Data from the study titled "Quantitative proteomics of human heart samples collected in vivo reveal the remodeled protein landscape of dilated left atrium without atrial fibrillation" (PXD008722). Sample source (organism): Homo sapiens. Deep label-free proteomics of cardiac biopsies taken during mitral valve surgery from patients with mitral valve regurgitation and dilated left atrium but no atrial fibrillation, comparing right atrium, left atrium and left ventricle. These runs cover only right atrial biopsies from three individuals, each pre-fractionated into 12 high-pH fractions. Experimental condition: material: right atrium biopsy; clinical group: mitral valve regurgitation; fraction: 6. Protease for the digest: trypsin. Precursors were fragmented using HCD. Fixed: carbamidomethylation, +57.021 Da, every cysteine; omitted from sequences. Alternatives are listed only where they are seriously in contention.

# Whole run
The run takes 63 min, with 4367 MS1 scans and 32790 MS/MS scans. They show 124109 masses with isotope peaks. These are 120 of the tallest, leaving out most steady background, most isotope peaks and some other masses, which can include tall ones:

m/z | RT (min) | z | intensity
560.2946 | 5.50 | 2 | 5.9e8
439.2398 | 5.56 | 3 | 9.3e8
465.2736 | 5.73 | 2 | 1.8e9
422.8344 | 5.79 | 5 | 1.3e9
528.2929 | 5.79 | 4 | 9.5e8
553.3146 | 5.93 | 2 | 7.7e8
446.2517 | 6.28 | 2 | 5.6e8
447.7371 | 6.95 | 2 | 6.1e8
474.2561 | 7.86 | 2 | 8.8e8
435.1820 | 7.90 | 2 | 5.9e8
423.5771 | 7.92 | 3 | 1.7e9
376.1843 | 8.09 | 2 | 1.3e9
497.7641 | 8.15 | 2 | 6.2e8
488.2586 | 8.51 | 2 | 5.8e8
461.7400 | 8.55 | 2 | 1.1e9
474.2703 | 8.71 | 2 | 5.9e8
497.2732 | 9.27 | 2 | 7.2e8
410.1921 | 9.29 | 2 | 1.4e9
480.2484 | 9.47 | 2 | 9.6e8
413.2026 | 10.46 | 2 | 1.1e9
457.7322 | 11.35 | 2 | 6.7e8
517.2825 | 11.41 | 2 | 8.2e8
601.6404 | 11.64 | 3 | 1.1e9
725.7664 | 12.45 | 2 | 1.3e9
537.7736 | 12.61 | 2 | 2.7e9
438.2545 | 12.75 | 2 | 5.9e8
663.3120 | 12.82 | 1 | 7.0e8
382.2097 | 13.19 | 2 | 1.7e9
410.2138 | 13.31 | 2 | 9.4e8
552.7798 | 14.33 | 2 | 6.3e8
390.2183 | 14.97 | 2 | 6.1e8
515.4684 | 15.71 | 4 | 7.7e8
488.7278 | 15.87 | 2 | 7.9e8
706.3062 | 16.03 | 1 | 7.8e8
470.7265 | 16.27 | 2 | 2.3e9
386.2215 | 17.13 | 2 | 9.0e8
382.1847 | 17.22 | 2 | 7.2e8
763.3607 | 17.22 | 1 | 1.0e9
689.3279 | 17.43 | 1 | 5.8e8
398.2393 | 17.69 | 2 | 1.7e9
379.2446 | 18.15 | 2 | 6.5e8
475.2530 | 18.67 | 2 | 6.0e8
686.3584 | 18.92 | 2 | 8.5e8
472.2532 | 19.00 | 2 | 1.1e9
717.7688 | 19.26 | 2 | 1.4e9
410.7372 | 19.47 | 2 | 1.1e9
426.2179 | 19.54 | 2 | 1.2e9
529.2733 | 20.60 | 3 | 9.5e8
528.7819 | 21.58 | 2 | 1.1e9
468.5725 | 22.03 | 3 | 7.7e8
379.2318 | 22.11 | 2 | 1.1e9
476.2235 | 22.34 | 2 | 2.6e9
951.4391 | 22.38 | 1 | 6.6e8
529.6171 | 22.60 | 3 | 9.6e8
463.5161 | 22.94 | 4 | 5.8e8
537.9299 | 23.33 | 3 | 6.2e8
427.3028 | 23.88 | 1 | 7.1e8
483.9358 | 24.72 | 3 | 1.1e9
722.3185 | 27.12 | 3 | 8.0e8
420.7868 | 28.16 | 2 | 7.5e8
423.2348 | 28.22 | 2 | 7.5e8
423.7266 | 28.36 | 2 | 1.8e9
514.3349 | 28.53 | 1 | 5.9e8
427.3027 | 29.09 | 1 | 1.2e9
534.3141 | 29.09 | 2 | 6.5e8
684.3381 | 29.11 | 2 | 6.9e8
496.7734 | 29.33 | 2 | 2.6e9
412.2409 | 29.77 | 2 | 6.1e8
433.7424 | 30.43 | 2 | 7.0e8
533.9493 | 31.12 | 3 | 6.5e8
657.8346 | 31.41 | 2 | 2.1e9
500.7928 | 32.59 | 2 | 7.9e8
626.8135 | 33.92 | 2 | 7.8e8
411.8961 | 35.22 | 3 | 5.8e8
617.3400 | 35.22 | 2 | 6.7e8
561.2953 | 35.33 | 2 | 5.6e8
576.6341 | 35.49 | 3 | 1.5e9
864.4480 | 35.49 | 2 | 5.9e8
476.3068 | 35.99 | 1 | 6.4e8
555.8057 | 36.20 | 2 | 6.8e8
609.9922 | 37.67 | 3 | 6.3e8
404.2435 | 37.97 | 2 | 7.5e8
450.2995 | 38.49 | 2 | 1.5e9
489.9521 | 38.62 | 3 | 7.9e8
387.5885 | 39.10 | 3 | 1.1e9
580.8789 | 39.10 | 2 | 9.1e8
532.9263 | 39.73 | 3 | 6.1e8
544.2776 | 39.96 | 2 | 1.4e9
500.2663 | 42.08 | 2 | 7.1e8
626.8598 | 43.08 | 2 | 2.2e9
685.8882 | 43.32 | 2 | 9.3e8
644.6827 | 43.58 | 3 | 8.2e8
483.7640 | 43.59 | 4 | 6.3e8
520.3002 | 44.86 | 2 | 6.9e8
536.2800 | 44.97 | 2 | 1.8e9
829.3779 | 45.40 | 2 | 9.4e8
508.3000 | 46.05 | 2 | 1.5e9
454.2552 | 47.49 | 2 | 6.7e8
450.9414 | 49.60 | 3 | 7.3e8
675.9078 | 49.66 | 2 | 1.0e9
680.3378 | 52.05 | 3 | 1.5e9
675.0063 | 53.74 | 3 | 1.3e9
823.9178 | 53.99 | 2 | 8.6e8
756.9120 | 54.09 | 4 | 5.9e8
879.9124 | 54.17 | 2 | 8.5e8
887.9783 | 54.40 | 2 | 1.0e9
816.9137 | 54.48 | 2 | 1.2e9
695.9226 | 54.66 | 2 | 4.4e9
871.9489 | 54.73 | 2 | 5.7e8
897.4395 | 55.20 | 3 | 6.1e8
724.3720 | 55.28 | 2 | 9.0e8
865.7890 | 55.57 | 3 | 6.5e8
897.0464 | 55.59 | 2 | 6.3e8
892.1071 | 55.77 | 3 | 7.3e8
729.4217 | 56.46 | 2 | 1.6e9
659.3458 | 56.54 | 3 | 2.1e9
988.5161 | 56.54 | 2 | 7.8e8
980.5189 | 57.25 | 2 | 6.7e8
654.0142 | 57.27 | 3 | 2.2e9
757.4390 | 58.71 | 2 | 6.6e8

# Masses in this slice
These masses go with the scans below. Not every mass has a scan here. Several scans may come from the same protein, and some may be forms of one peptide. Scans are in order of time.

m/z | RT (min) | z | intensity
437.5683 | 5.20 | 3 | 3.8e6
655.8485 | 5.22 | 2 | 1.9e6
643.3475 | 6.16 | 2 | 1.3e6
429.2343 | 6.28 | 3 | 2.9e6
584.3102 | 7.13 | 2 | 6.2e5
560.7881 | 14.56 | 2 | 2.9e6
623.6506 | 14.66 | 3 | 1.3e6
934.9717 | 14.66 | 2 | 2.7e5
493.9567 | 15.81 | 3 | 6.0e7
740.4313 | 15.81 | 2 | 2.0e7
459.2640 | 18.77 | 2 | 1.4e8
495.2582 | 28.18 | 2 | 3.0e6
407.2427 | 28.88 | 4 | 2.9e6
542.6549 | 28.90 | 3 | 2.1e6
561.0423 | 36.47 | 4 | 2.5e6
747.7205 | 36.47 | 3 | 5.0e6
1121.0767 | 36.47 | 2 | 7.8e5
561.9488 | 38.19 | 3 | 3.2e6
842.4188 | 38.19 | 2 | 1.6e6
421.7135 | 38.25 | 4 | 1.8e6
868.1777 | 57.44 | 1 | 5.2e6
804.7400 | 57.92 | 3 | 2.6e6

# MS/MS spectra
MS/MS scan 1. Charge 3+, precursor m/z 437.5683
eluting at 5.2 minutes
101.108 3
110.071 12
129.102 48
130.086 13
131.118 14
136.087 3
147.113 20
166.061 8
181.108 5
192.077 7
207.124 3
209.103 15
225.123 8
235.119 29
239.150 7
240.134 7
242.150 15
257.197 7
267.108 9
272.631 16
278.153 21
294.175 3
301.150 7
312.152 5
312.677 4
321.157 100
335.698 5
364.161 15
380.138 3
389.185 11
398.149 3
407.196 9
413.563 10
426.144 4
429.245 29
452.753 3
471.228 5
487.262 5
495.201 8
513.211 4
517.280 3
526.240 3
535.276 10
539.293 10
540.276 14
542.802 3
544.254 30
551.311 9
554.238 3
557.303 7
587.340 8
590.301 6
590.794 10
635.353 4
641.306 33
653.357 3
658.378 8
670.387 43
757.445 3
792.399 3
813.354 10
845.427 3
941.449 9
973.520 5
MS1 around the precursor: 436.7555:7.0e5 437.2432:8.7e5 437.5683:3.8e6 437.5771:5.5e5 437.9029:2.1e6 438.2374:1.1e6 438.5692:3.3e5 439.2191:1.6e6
Sequence: IQKKGDPHEMK (99%)
Marked peaks:
101.11 immonium K
110.07 immonium H
129.10 y1-18
130.09 y1-17
147.11 y1
207.12 int. PH-28
225.12 b2-17
235.12 int. PH
242.15 b2
257.20 int. KK
267.11 int. HE
272.63 y4^2+
278.15 y2
301.15 int. KGD
312.15 y5-18^2+
321.16 y5^2+
335.70 b6^2+
364.16 int. PHE
380.14 int. HEM-18
389.19 y3-18
398.15 int. HEM
407.20 y3
429.25 int. KKGD
452.75 b8^2+
471.23 y8^2+
495.20 int. PHEM
526.24 y4-18
535.28 y9^2+
544.25 y4
590.30 y10-18^2+
590.79 y10-17^2+
641.31 y5
653.36 b6-17
670.39 b6
813.35 y7
941.45 y8

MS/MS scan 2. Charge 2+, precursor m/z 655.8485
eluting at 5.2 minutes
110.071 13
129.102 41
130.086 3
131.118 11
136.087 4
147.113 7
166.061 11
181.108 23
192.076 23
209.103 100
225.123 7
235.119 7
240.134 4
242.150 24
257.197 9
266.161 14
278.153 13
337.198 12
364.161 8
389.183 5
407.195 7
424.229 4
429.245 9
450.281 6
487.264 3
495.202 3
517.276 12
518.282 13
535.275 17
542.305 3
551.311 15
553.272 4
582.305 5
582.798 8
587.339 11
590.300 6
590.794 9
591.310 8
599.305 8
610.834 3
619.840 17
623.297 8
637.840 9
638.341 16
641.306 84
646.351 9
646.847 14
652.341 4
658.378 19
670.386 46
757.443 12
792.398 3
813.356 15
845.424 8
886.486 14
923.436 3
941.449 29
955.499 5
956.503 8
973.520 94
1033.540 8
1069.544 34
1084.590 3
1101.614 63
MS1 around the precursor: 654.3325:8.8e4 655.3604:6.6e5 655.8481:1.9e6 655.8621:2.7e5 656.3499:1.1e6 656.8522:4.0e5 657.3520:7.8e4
The same neutral mass as scan 1, in a different charge state and at about the same time. Recurring here: that scan's b6, y1, y2, y3, y5, y7, y8 and y9^2+.
Sequence: IQKKGDPHEMK (99%)
Marked peaks:
110.07 immonium H
129.10 y1-18
130.09 y1-17
147.11 y1
225.12 b2-17
242.15 b2
278.15 y2
364.16 int. PHE
389.18 y3-18
407.20 y3
429.25 int. KKGD
495.20 int. PHEM
517.28 b9^2+
535.28 y9^2+
582.80 b10^2+
590.30 y10-18^2+
590.79 y10-17^2+
599.31 y10^2+
623.30 y5-18
641.31 y5
646.85 precursor-18^2+
670.39 b6
813.36 y7
886.49 b8-18
923.44 y8-18
941.45 y8
1033.54 b9
1069.54 y9

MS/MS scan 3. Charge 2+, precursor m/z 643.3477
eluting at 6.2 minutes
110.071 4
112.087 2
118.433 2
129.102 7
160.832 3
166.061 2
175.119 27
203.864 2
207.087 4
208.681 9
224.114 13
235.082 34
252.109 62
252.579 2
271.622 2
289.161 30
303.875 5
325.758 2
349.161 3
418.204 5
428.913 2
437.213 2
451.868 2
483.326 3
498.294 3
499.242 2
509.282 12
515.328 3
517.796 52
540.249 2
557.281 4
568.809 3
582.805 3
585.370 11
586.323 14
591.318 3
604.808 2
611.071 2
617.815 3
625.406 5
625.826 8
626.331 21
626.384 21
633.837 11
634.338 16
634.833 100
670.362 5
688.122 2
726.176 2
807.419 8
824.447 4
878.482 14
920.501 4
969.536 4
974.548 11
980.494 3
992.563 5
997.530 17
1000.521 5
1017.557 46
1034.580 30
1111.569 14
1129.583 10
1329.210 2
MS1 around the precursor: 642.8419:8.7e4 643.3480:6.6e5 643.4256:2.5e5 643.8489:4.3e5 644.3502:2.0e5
Sequence: NHPLHIRENR (99%)
Marked peaks:
110.07 immonium H
112.09 immonium R-17
175.12 y1
224.11 a2
235.08 b2-17
252.11 b2
289.16 y2
349.16 b3
418.20 y3
509.28 y8-17^2+
517.80 y8^2+
557.28 y4-17
586.32 y9^2+
634.34 precursor-18^2+
634.83 precursor-17^2+
670.36 y5-17
807.42 y6-17
824.45 y6
920.50 y7-17
969.54 a8
997.53 b8
1017.56 y8-17
1034.58 y8
1111.57 b9

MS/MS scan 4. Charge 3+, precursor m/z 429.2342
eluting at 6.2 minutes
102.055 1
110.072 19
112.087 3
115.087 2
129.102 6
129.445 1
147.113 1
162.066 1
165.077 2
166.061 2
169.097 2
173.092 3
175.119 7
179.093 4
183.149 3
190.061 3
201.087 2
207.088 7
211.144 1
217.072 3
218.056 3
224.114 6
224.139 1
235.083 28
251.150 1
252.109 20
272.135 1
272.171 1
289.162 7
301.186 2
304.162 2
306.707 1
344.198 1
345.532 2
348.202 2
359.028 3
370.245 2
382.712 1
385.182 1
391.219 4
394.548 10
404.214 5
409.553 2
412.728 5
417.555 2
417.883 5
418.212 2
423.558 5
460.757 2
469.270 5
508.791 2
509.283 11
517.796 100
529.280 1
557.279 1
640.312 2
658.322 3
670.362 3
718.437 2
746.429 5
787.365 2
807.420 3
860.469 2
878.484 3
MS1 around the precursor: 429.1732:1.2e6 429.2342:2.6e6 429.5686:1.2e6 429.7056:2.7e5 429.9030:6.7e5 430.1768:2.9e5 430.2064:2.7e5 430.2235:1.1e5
Same neutral mass as scan 3, in a different charge state and at about the same time. Shared peaks include that scan's b2, y1, y2 and y8^2+.
Sequence: NHPLHIRENR (99%)
Marked peaks:
102.06 immonium E
110.07 immonium H
112.09 immonium R-17
175.12 y1
183.15 int. PL-28
211.14 int. PL
224.11 a2
235.08 b2-17
251.15 int. LH
252.11 b2
272.14 y2-17
289.16 y2
344.20 y5^2+
345.53 y8^3+
348.20 int. HPL
391.22 y9^3+
404.21 y6-17^2+
412.73 y6^2+
423.56 precursor-17^3+
460.76 y7-17^2+
469.27 y7^2+
508.79 y8-18^2+
509.28 y8-17^2+
517.80 y8^2+
557.28 y4-17
670.36 y5-17
746.43 int. PLHIRE
807.42 y6-17

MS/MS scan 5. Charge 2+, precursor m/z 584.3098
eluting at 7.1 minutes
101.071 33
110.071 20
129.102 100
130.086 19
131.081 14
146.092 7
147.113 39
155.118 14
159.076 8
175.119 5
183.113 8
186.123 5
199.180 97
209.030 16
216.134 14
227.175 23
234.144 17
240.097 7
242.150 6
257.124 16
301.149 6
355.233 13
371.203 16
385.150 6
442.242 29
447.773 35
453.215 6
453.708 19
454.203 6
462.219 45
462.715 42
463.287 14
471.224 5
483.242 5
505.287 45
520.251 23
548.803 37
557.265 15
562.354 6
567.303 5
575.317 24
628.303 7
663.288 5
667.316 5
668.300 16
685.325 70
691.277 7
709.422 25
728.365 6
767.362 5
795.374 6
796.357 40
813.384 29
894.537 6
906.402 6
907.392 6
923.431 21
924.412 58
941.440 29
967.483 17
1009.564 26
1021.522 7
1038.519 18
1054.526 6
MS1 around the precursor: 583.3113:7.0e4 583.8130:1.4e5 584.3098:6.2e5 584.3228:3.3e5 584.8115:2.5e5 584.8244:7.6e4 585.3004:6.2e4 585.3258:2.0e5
Sequence: LIQQGADAHSK (99%)
Marked peaks:
101.07 immonium Q
110.07 immonium H
129.10 y1-18
130.09 y1-17
147.11 y1
199.18 a2
216.13 y2-18
227.18 b2
234.14 y2
242.15 int. IQ
257.12 int. QQ
355.23 b3
371.20 y3
442.24 y4
462.22 y9-18^2+
462.72 y9-17^2+
471.22 y9^2+
557.27 y5
628.30 y6
667.32 y7-18
668.30 y7-17
685.33 y7
795.37 y8-18
796.36 y8-17
813.38 y8
923.43 y9-18
924.41 y9-17
941.44 y9
1054.53 y10

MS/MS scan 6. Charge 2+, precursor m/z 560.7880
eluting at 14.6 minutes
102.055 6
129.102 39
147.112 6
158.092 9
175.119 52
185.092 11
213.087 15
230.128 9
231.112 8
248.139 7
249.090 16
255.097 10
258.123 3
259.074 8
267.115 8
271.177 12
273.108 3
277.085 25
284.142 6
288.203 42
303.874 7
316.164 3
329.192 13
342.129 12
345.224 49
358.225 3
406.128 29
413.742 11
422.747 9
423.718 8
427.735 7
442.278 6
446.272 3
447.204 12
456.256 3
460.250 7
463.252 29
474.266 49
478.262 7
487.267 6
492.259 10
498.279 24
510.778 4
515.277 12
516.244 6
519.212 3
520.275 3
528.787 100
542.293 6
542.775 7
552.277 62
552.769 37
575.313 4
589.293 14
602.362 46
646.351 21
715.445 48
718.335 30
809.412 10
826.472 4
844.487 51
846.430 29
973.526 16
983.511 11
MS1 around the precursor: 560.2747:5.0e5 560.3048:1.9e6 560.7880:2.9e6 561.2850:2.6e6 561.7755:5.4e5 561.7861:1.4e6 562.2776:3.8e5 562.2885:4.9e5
Sequence: M[Oxidation]EELKEGLR (99%)
Marked peaks:
102.06 immonium E
158.09 y1-17
175.12 y1
213.09 b2-64
249.09 a2
259.07 b2-18
271.18 y2-17
277.09 b2
288.20 y2
342.13 b3-64
345.22 y3
358.23 y6^2+
406.13 b3
413.74 y7-18^2+
422.75 y7^2+
456.26 y4-18
474.27 y4
478.26 y8-18^2+
487.27 y8^2+
519.21 b4
528.79 precursor-64^2+
552.28 precursor-17^2+
602.36 y5
715.45 y6
826.47 y7-18
844.49 y7
973.53 y8
Further peaks fit a co-eluting peptide: QFKEEDGLR, charge 2, m/z 561.28; its peaks: y4 460.25, y5 589.29, y6 718.34, y7 846.43

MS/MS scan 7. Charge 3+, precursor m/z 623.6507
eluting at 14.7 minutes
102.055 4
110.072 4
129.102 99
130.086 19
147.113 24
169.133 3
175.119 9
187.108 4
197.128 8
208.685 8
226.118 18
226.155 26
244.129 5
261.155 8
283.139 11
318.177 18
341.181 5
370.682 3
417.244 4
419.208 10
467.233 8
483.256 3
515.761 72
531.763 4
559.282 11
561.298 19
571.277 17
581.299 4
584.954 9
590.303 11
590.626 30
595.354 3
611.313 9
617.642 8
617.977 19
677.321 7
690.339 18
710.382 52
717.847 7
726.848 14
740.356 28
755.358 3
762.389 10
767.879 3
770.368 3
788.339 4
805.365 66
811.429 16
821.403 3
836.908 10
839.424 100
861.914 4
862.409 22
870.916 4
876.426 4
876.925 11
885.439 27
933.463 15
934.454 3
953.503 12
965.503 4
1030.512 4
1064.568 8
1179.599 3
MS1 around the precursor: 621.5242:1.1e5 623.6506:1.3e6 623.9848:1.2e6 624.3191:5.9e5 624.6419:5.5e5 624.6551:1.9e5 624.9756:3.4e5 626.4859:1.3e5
Sequence: VPLREDEPKDEGSVGNK (99%)
Marked peaks:
102.06 immonium E
129.10 y1-18
130.09 y1-17
147.11 y1
169.13 a2
187.11 int. SV
197.13 b2
226.16 int. PK
244.13 y2-17
261.16 y2
318.18 y3
341.18 int. PKD
417.24 y4
467.23 y9^2+
515.76 y10^2+
561.30 y6
571.28 y11-18^2+
581.30 b10-18^2+
590.30 b10^2+
590.63 y16^3+
595.35 b5
611.31 int. PLRED
617.64 precursor-18^3+
617.98 precursor-17^3+
690.34 y7
710.38 b6
717.85 b13-18^2+
726.85 b13^2+
740.36 int. PLREDE
788.34 y8-17
805.37 y8
811.43 a7
836.91 y15^2+
839.42 b7
861.91 b16^2+
876.43 y16-18^2+
876.93 y16-17^2+
885.44 y16^2+
933.46 y9
1030.51 y10
1064.57 b9
1179.60 b10

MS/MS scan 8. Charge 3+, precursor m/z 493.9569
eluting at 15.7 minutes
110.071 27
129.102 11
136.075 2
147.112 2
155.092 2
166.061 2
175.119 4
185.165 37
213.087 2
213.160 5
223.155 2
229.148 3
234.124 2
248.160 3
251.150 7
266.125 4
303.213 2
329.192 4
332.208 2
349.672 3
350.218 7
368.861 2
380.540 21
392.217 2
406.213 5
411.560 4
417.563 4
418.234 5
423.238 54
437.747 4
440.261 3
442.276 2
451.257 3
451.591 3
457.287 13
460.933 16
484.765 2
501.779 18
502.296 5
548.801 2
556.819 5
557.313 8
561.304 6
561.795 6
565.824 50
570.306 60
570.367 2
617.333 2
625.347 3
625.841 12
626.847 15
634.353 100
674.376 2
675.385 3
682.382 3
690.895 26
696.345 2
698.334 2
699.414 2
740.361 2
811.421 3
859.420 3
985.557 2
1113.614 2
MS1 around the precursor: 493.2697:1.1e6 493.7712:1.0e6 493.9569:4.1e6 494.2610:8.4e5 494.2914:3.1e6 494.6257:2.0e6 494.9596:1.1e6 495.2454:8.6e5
Sequence: VLHQFRELPGRK (99%)
Marked peaks:
110.07 immonium H
129.10 y1-18
147.11 y1
185.17 a2
213.16 b2
223.16 int. LH-28
229.15 y4^2+
251.15 int. LH
266.13 int. HQ
303.21 y2
332.21 b3-18
350.22 b3
423.24 y10^3+
440.26 y4-17
457.29 y4
460.93 y11^3+
556.82 y9-18^2+
557.31 y9-17^2+
565.82 y9^2+
570.37 y5
625.35 b5
625.84 y10-17^2+
634.35 y10^2+
682.38 y6-17
690.90 y11^2+
699.41 y6
985.56 y8-17
1113.61 y9-17

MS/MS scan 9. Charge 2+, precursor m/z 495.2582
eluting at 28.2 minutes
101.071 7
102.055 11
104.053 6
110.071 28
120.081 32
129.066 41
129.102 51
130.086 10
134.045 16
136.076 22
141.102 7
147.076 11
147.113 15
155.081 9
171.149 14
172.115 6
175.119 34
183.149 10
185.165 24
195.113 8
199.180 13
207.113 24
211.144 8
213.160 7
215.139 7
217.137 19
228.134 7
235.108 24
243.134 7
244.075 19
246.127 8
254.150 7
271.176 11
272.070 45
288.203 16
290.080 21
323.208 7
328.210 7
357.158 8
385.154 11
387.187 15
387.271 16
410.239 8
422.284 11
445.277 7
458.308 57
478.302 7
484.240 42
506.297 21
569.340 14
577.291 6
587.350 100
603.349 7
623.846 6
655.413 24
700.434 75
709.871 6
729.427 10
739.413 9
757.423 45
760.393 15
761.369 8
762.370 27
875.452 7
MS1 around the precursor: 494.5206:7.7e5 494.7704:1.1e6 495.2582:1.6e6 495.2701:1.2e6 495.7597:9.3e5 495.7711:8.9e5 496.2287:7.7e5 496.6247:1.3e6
Sequence: ECIEAVIR (99%)
Marked peaks:
102.06 a1
175.12 y1
271.18 y2-17
272.07 b2-18
288.20 y2
290.08 b2
385.15 b3-18
387.27 y3
458.31 y4
569.34 y5-18
587.35 y5
700.43 y6

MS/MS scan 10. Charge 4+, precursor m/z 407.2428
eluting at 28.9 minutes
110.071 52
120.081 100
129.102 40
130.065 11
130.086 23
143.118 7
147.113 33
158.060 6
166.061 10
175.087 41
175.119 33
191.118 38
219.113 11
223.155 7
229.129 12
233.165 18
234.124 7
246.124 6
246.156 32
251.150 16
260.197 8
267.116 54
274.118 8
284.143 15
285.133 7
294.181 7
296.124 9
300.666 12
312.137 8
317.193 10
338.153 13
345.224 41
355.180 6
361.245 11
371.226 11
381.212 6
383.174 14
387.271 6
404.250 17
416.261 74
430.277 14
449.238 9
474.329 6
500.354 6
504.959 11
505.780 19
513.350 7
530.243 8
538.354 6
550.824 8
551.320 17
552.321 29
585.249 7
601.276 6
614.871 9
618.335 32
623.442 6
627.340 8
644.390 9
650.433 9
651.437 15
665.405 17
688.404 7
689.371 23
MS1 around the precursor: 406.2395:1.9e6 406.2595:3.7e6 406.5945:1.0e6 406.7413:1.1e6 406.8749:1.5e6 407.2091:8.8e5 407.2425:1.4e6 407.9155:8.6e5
Sequence: IHFKVNRDIVSGLK (99%)
Marked peaks:
110.07 immonium H
120.08 immonium F
129.10 y1-18
130.09 y1-17
147.11 y1
223.16 a2
251.15 b2
260.20 y2
404.25 y4
504.96 y13^3+
505.78 b8^2+
550.82 y10^2+
614.87 y11^2+
688.40 y12^2+

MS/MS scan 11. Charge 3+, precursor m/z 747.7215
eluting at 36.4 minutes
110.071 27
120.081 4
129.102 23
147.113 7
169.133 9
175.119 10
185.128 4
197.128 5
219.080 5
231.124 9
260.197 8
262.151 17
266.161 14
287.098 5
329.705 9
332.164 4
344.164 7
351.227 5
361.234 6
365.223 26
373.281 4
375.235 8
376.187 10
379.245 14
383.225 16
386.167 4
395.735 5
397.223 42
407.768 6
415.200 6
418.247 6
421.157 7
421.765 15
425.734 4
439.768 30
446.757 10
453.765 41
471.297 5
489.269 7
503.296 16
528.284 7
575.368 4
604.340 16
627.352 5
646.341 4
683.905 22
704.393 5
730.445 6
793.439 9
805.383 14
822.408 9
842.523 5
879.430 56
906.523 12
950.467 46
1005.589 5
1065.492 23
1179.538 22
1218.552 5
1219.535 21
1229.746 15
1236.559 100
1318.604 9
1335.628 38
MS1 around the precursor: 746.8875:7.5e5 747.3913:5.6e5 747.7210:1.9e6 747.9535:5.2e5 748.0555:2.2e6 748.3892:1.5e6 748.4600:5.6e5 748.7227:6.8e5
Sequence: HKIPVM[Oxidation]ALVGNDAGW[Dioxidation]TQISR (90%)
Marked peaks:
110.07 immonium H
169.13 int. PV-28
175.12 y1
185.13 int. AL
197.13 int. PV
219.08 int. M[Oxidation]A
262.15 y2
266.16 b2
287.10 int. GND
332.16 int. M[Oxidation]AL
344.16 int. PVM[Oxidation]
361.23 b3-18
375.24 y3
379.25 b3
386.17 int. VGND
397.22 b7^2+
415.20 int. PVM[Oxidation]A
453.77 b8^2+
503.30 y4
528.28 int. PVM[Oxidation]AL
575.37 b5
604.34 y5
627.35 int. PVM[Oxidation]ALV
646.34 b12^2+
704.39 b6-18
793.44 b7
805.38 y6-17
822.41 y6
842.52 b8-64
879.43 y7
906.52 b8
950.47 y8
1005.59 b9
1065.49 y9
1179.54 y10
1218.55 y11-18
1219.54 y11-17
1236.56 y11
1318.60 y12-17
1335.63 y12

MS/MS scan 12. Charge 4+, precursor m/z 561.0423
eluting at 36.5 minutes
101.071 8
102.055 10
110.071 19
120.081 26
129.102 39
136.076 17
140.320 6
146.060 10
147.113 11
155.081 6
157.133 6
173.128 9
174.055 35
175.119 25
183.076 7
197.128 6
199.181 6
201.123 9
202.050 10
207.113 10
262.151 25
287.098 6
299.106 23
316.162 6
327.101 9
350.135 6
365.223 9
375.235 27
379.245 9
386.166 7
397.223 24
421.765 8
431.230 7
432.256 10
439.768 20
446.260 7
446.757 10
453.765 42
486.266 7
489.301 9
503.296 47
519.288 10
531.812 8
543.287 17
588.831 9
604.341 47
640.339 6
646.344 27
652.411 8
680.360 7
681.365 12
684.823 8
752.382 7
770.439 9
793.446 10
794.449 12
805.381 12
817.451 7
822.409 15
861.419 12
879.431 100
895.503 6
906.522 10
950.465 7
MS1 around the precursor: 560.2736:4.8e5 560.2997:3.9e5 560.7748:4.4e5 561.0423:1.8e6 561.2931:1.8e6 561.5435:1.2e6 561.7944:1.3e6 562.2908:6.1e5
The same neutral mass as scan 11, at another charge and at about the same time. The peaks in common include scan 11's y1, y2, y3, y4, y5, y6, y7 and y8.
Sequence: HKIPVM[Oxidation]ALVGNDAGW[Dioxidation]TQISR (85%)
Marked peaks:
101.07 immonium Q
110.07 immonium H
173.13 int. IS-28
175.12 y1
197.13 int. PV
201.12 int. IS
262.15 y2
287.10 int. GND
375.24 y3
379.25 b3
386.17 int. VGND
397.22 b7^2+
431.23 b12^3+
453.77 b8^2+
486.27 y4-17
503.30 y4
531.81 b10^2+
588.83 b11^2+
604.34 y5
646.34 b12^2+
805.38 y6-17
822.41 y6
861.42 y7-18
879.43 y7
906.52 b8
950.47 y8

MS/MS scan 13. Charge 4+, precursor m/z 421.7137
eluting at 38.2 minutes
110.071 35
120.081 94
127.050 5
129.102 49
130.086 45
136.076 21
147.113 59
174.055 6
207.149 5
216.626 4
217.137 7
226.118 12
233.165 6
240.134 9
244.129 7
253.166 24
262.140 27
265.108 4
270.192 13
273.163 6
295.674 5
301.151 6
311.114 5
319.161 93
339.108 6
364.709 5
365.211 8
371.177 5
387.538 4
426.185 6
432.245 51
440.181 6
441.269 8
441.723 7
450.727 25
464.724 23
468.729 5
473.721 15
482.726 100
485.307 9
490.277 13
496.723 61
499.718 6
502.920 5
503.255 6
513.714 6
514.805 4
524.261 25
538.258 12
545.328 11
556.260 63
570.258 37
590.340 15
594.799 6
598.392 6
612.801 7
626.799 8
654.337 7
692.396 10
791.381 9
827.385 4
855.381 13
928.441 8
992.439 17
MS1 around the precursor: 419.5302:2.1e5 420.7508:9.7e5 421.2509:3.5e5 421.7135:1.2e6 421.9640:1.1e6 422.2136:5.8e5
Sequence: LRYGM[Oxidation]W[Dioxidation]HFLLGDK (90%)
Marked peaks:
110.07 immonium H
120.08 immonium F
129.10 y1-18
130.09 y1-17
136.08 immonium Y
147.11 y1
216.63 y4^2+
244.13 y2-18
253.17 b2-17
262.14 y2
270.19 b2
301.15 y3-18
319.16 y3
432.25 y4
490.28 b4
496.72 b7^2+
524.26 y8^2+
545.33 y5
570.26 b8^2+
626.80 b9^2+
692.40 y6
791.38 b6-64
827.39 a6
855.38 b6
928.44 b7-64
992.44 b7

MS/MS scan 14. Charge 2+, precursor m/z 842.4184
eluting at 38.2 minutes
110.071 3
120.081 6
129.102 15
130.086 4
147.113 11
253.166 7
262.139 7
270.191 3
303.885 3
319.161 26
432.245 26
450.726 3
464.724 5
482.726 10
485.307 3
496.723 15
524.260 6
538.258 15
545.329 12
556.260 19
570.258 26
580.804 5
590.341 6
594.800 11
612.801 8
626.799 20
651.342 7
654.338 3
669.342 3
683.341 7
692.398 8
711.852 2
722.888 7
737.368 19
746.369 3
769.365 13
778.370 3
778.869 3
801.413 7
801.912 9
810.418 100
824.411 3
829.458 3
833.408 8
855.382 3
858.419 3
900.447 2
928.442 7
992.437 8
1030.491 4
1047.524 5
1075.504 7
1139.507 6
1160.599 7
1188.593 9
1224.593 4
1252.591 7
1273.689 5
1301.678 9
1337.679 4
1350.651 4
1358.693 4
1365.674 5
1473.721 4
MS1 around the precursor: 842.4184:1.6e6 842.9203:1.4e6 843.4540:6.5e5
The same neutral mass as scan 13, at another charge and at about the same time. Shared peaks include that scan's b8^2+, b9^2+, y1, y2, y3, y4, y5 and y6.
Sequence: LRYGM[Oxidation]W[Dioxidation]HFLLGDK (90%)
Marked peaks:
110.07 immonium H
120.08 immonium F
129.10 y1-18
130.09 y1-17
147.11 y1
253.17 b2-17
262.14 y2
270.19 b2
319.16 y3
432.25 y4
496.72 b7^2+
545.33 y5
570.26 b8^2+
626.80 b9^2+
683.34 b10^2+
692.40 y6
711.85 b11^2+
769.37 b12^2+
810.42 precursor-64^2+
829.46 y7
833.41 precursor-18^2+
855.38 b6
928.44 b7-64
992.44 b7
1030.49 y8-17
1047.52 y8
1075.50 b8-64
1139.51 b8
1188.59 b9-64
1224.59 a9
1252.59 b9
1301.68 b10-64
1337.68 a10
1350.65 y11-64
1358.69 b11-64
1365.67 b10
1473.72 b12-64

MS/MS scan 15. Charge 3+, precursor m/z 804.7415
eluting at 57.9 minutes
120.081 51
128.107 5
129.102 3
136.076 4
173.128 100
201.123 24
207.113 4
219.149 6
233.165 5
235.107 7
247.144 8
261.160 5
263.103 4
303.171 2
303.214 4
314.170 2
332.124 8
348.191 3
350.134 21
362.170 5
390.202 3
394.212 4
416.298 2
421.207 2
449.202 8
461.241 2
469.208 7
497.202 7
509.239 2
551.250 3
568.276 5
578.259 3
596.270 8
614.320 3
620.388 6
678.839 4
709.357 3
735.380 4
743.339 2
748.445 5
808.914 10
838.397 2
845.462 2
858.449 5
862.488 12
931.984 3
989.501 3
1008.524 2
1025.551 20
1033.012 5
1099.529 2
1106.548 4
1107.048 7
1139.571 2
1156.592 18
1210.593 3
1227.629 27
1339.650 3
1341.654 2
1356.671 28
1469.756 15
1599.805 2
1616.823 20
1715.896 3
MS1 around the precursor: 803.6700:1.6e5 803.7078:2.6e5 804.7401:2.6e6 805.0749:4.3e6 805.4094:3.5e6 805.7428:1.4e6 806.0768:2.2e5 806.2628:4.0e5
Sequence: SIFSDFVFLEAMYNQGFIRK (99%)
Marked peaks:
120.08 immonium F
129.10 y1-18
136.08 immonium Y
173.13 a2
201.12 b2
207.11 int. FS-28
219.15 int. FV-28
233.17 int. IF-28
235.11 int. FS
247.14 int. FV
261.16 int. IF
263.10 int. DF
303.21 y2
314.17 int. LEA
332.12 int. EAM
348.19 b3
350.13 int. FSD
362.17 int. DFV
390.20 int. FLE
394.21 int. FVF
416.30 y3
449.20 int. SDFV
461.24 int. FLEA
497.20 int. FSDF
509.24 int. DFVF
614.32 y10^2+
620.39 y5
678.84 y11^2+
735.38 y12^2+
748.45 y6
808.91 y13^2+
845.46 y7-17
858.45 y14^2+
862.49 y7
931.98 y15^2+
989.50 y16^2+
1008.52 y8-17
1025.55 y8
1033.01 y17^2+
1106.55 y18^2+
1107.05 y18^2+ isotope
1139.57 y9-17
1156.59 y9
1210.59 y10-17
1227.63 y10
1339.65 y11-17
1356.67 y11
1469.76 y12
1599.81 y13-17
1616.82 y13
1715.90 y14

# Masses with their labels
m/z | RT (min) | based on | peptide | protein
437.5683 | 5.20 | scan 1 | IQKKGDPHEMK | NDUFA10
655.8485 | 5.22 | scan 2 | IQKKGDPHEMK | NDUFA10
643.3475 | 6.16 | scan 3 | NHPLHIRENR | ILVBL
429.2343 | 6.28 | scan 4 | NHPLHIRENR | ILVBL
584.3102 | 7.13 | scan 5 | LIQQGADAHSK | TSC1
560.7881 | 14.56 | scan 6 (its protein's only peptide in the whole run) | M[Oxidation]EELKEGLR | LRRFIP2 (rests on one peptide)
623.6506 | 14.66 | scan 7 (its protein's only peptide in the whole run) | VPLREDEPKDEGSVGNK | FGD5 (rests on one peptide)
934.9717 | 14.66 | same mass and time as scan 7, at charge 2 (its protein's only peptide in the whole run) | VPLREDEPKDEGSVGNK | FGD5 (rests on one peptide)
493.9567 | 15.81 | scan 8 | VLHQFRELPGRK | NDUFA10
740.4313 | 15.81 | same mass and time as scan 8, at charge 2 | VLHQFRELPGRK | NDUFA10
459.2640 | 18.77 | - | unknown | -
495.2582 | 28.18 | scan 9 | ECIEAVIR | GPT
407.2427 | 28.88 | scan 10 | IHFKVNRDIVSGLK | ARHGDIB
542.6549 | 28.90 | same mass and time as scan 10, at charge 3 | IHFKVNRDIVSGLK | ARHGDIB
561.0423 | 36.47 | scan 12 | HKIPVM[Oxidation]ALVGNDAGW[Dioxidation]TQISR | ILVBL
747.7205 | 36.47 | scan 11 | HKIPVM[Oxidation]ALVGNDAGW[Dioxidation]TQISR | ILVBL
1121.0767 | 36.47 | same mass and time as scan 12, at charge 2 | HKIPVM[Oxidation]ALVGNDAGW[Dioxidation]TQISR | ILVBL
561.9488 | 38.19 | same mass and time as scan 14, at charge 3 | LRYGM[Oxidation]W[Dioxidation]HFLLGDK | NDUFA10
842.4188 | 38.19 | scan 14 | LRYGM[Oxidation]W[Dioxidation]HFLLGDK | NDUFA10
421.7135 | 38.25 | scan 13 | LRYGM[Oxidation]W[Dioxidation]HFLLGDK | NDUFA10
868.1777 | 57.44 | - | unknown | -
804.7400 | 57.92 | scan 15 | SIFSDFVFLEAMYNQGFIRK | NDUFA10

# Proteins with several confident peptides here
- Scans 1, 2, 8, 13, 14 and 15: 4 peptides of NADH dehydrogenase [ubiquinone] 1 alpha subcomplex subunit 10, mitochondrial (NDUFA10, O95299). These scans cover residues 36-48, 162-181, 218-228 and 327-338 of its 355 residues.
- Scans 3, 4, 11 and 12: 2 peptides of 2-hydroxyacyl-CoA lyase 2 (ILVBL, A1L0T0). These scans cover residues 328-337 and 537-556 of its 632 residues.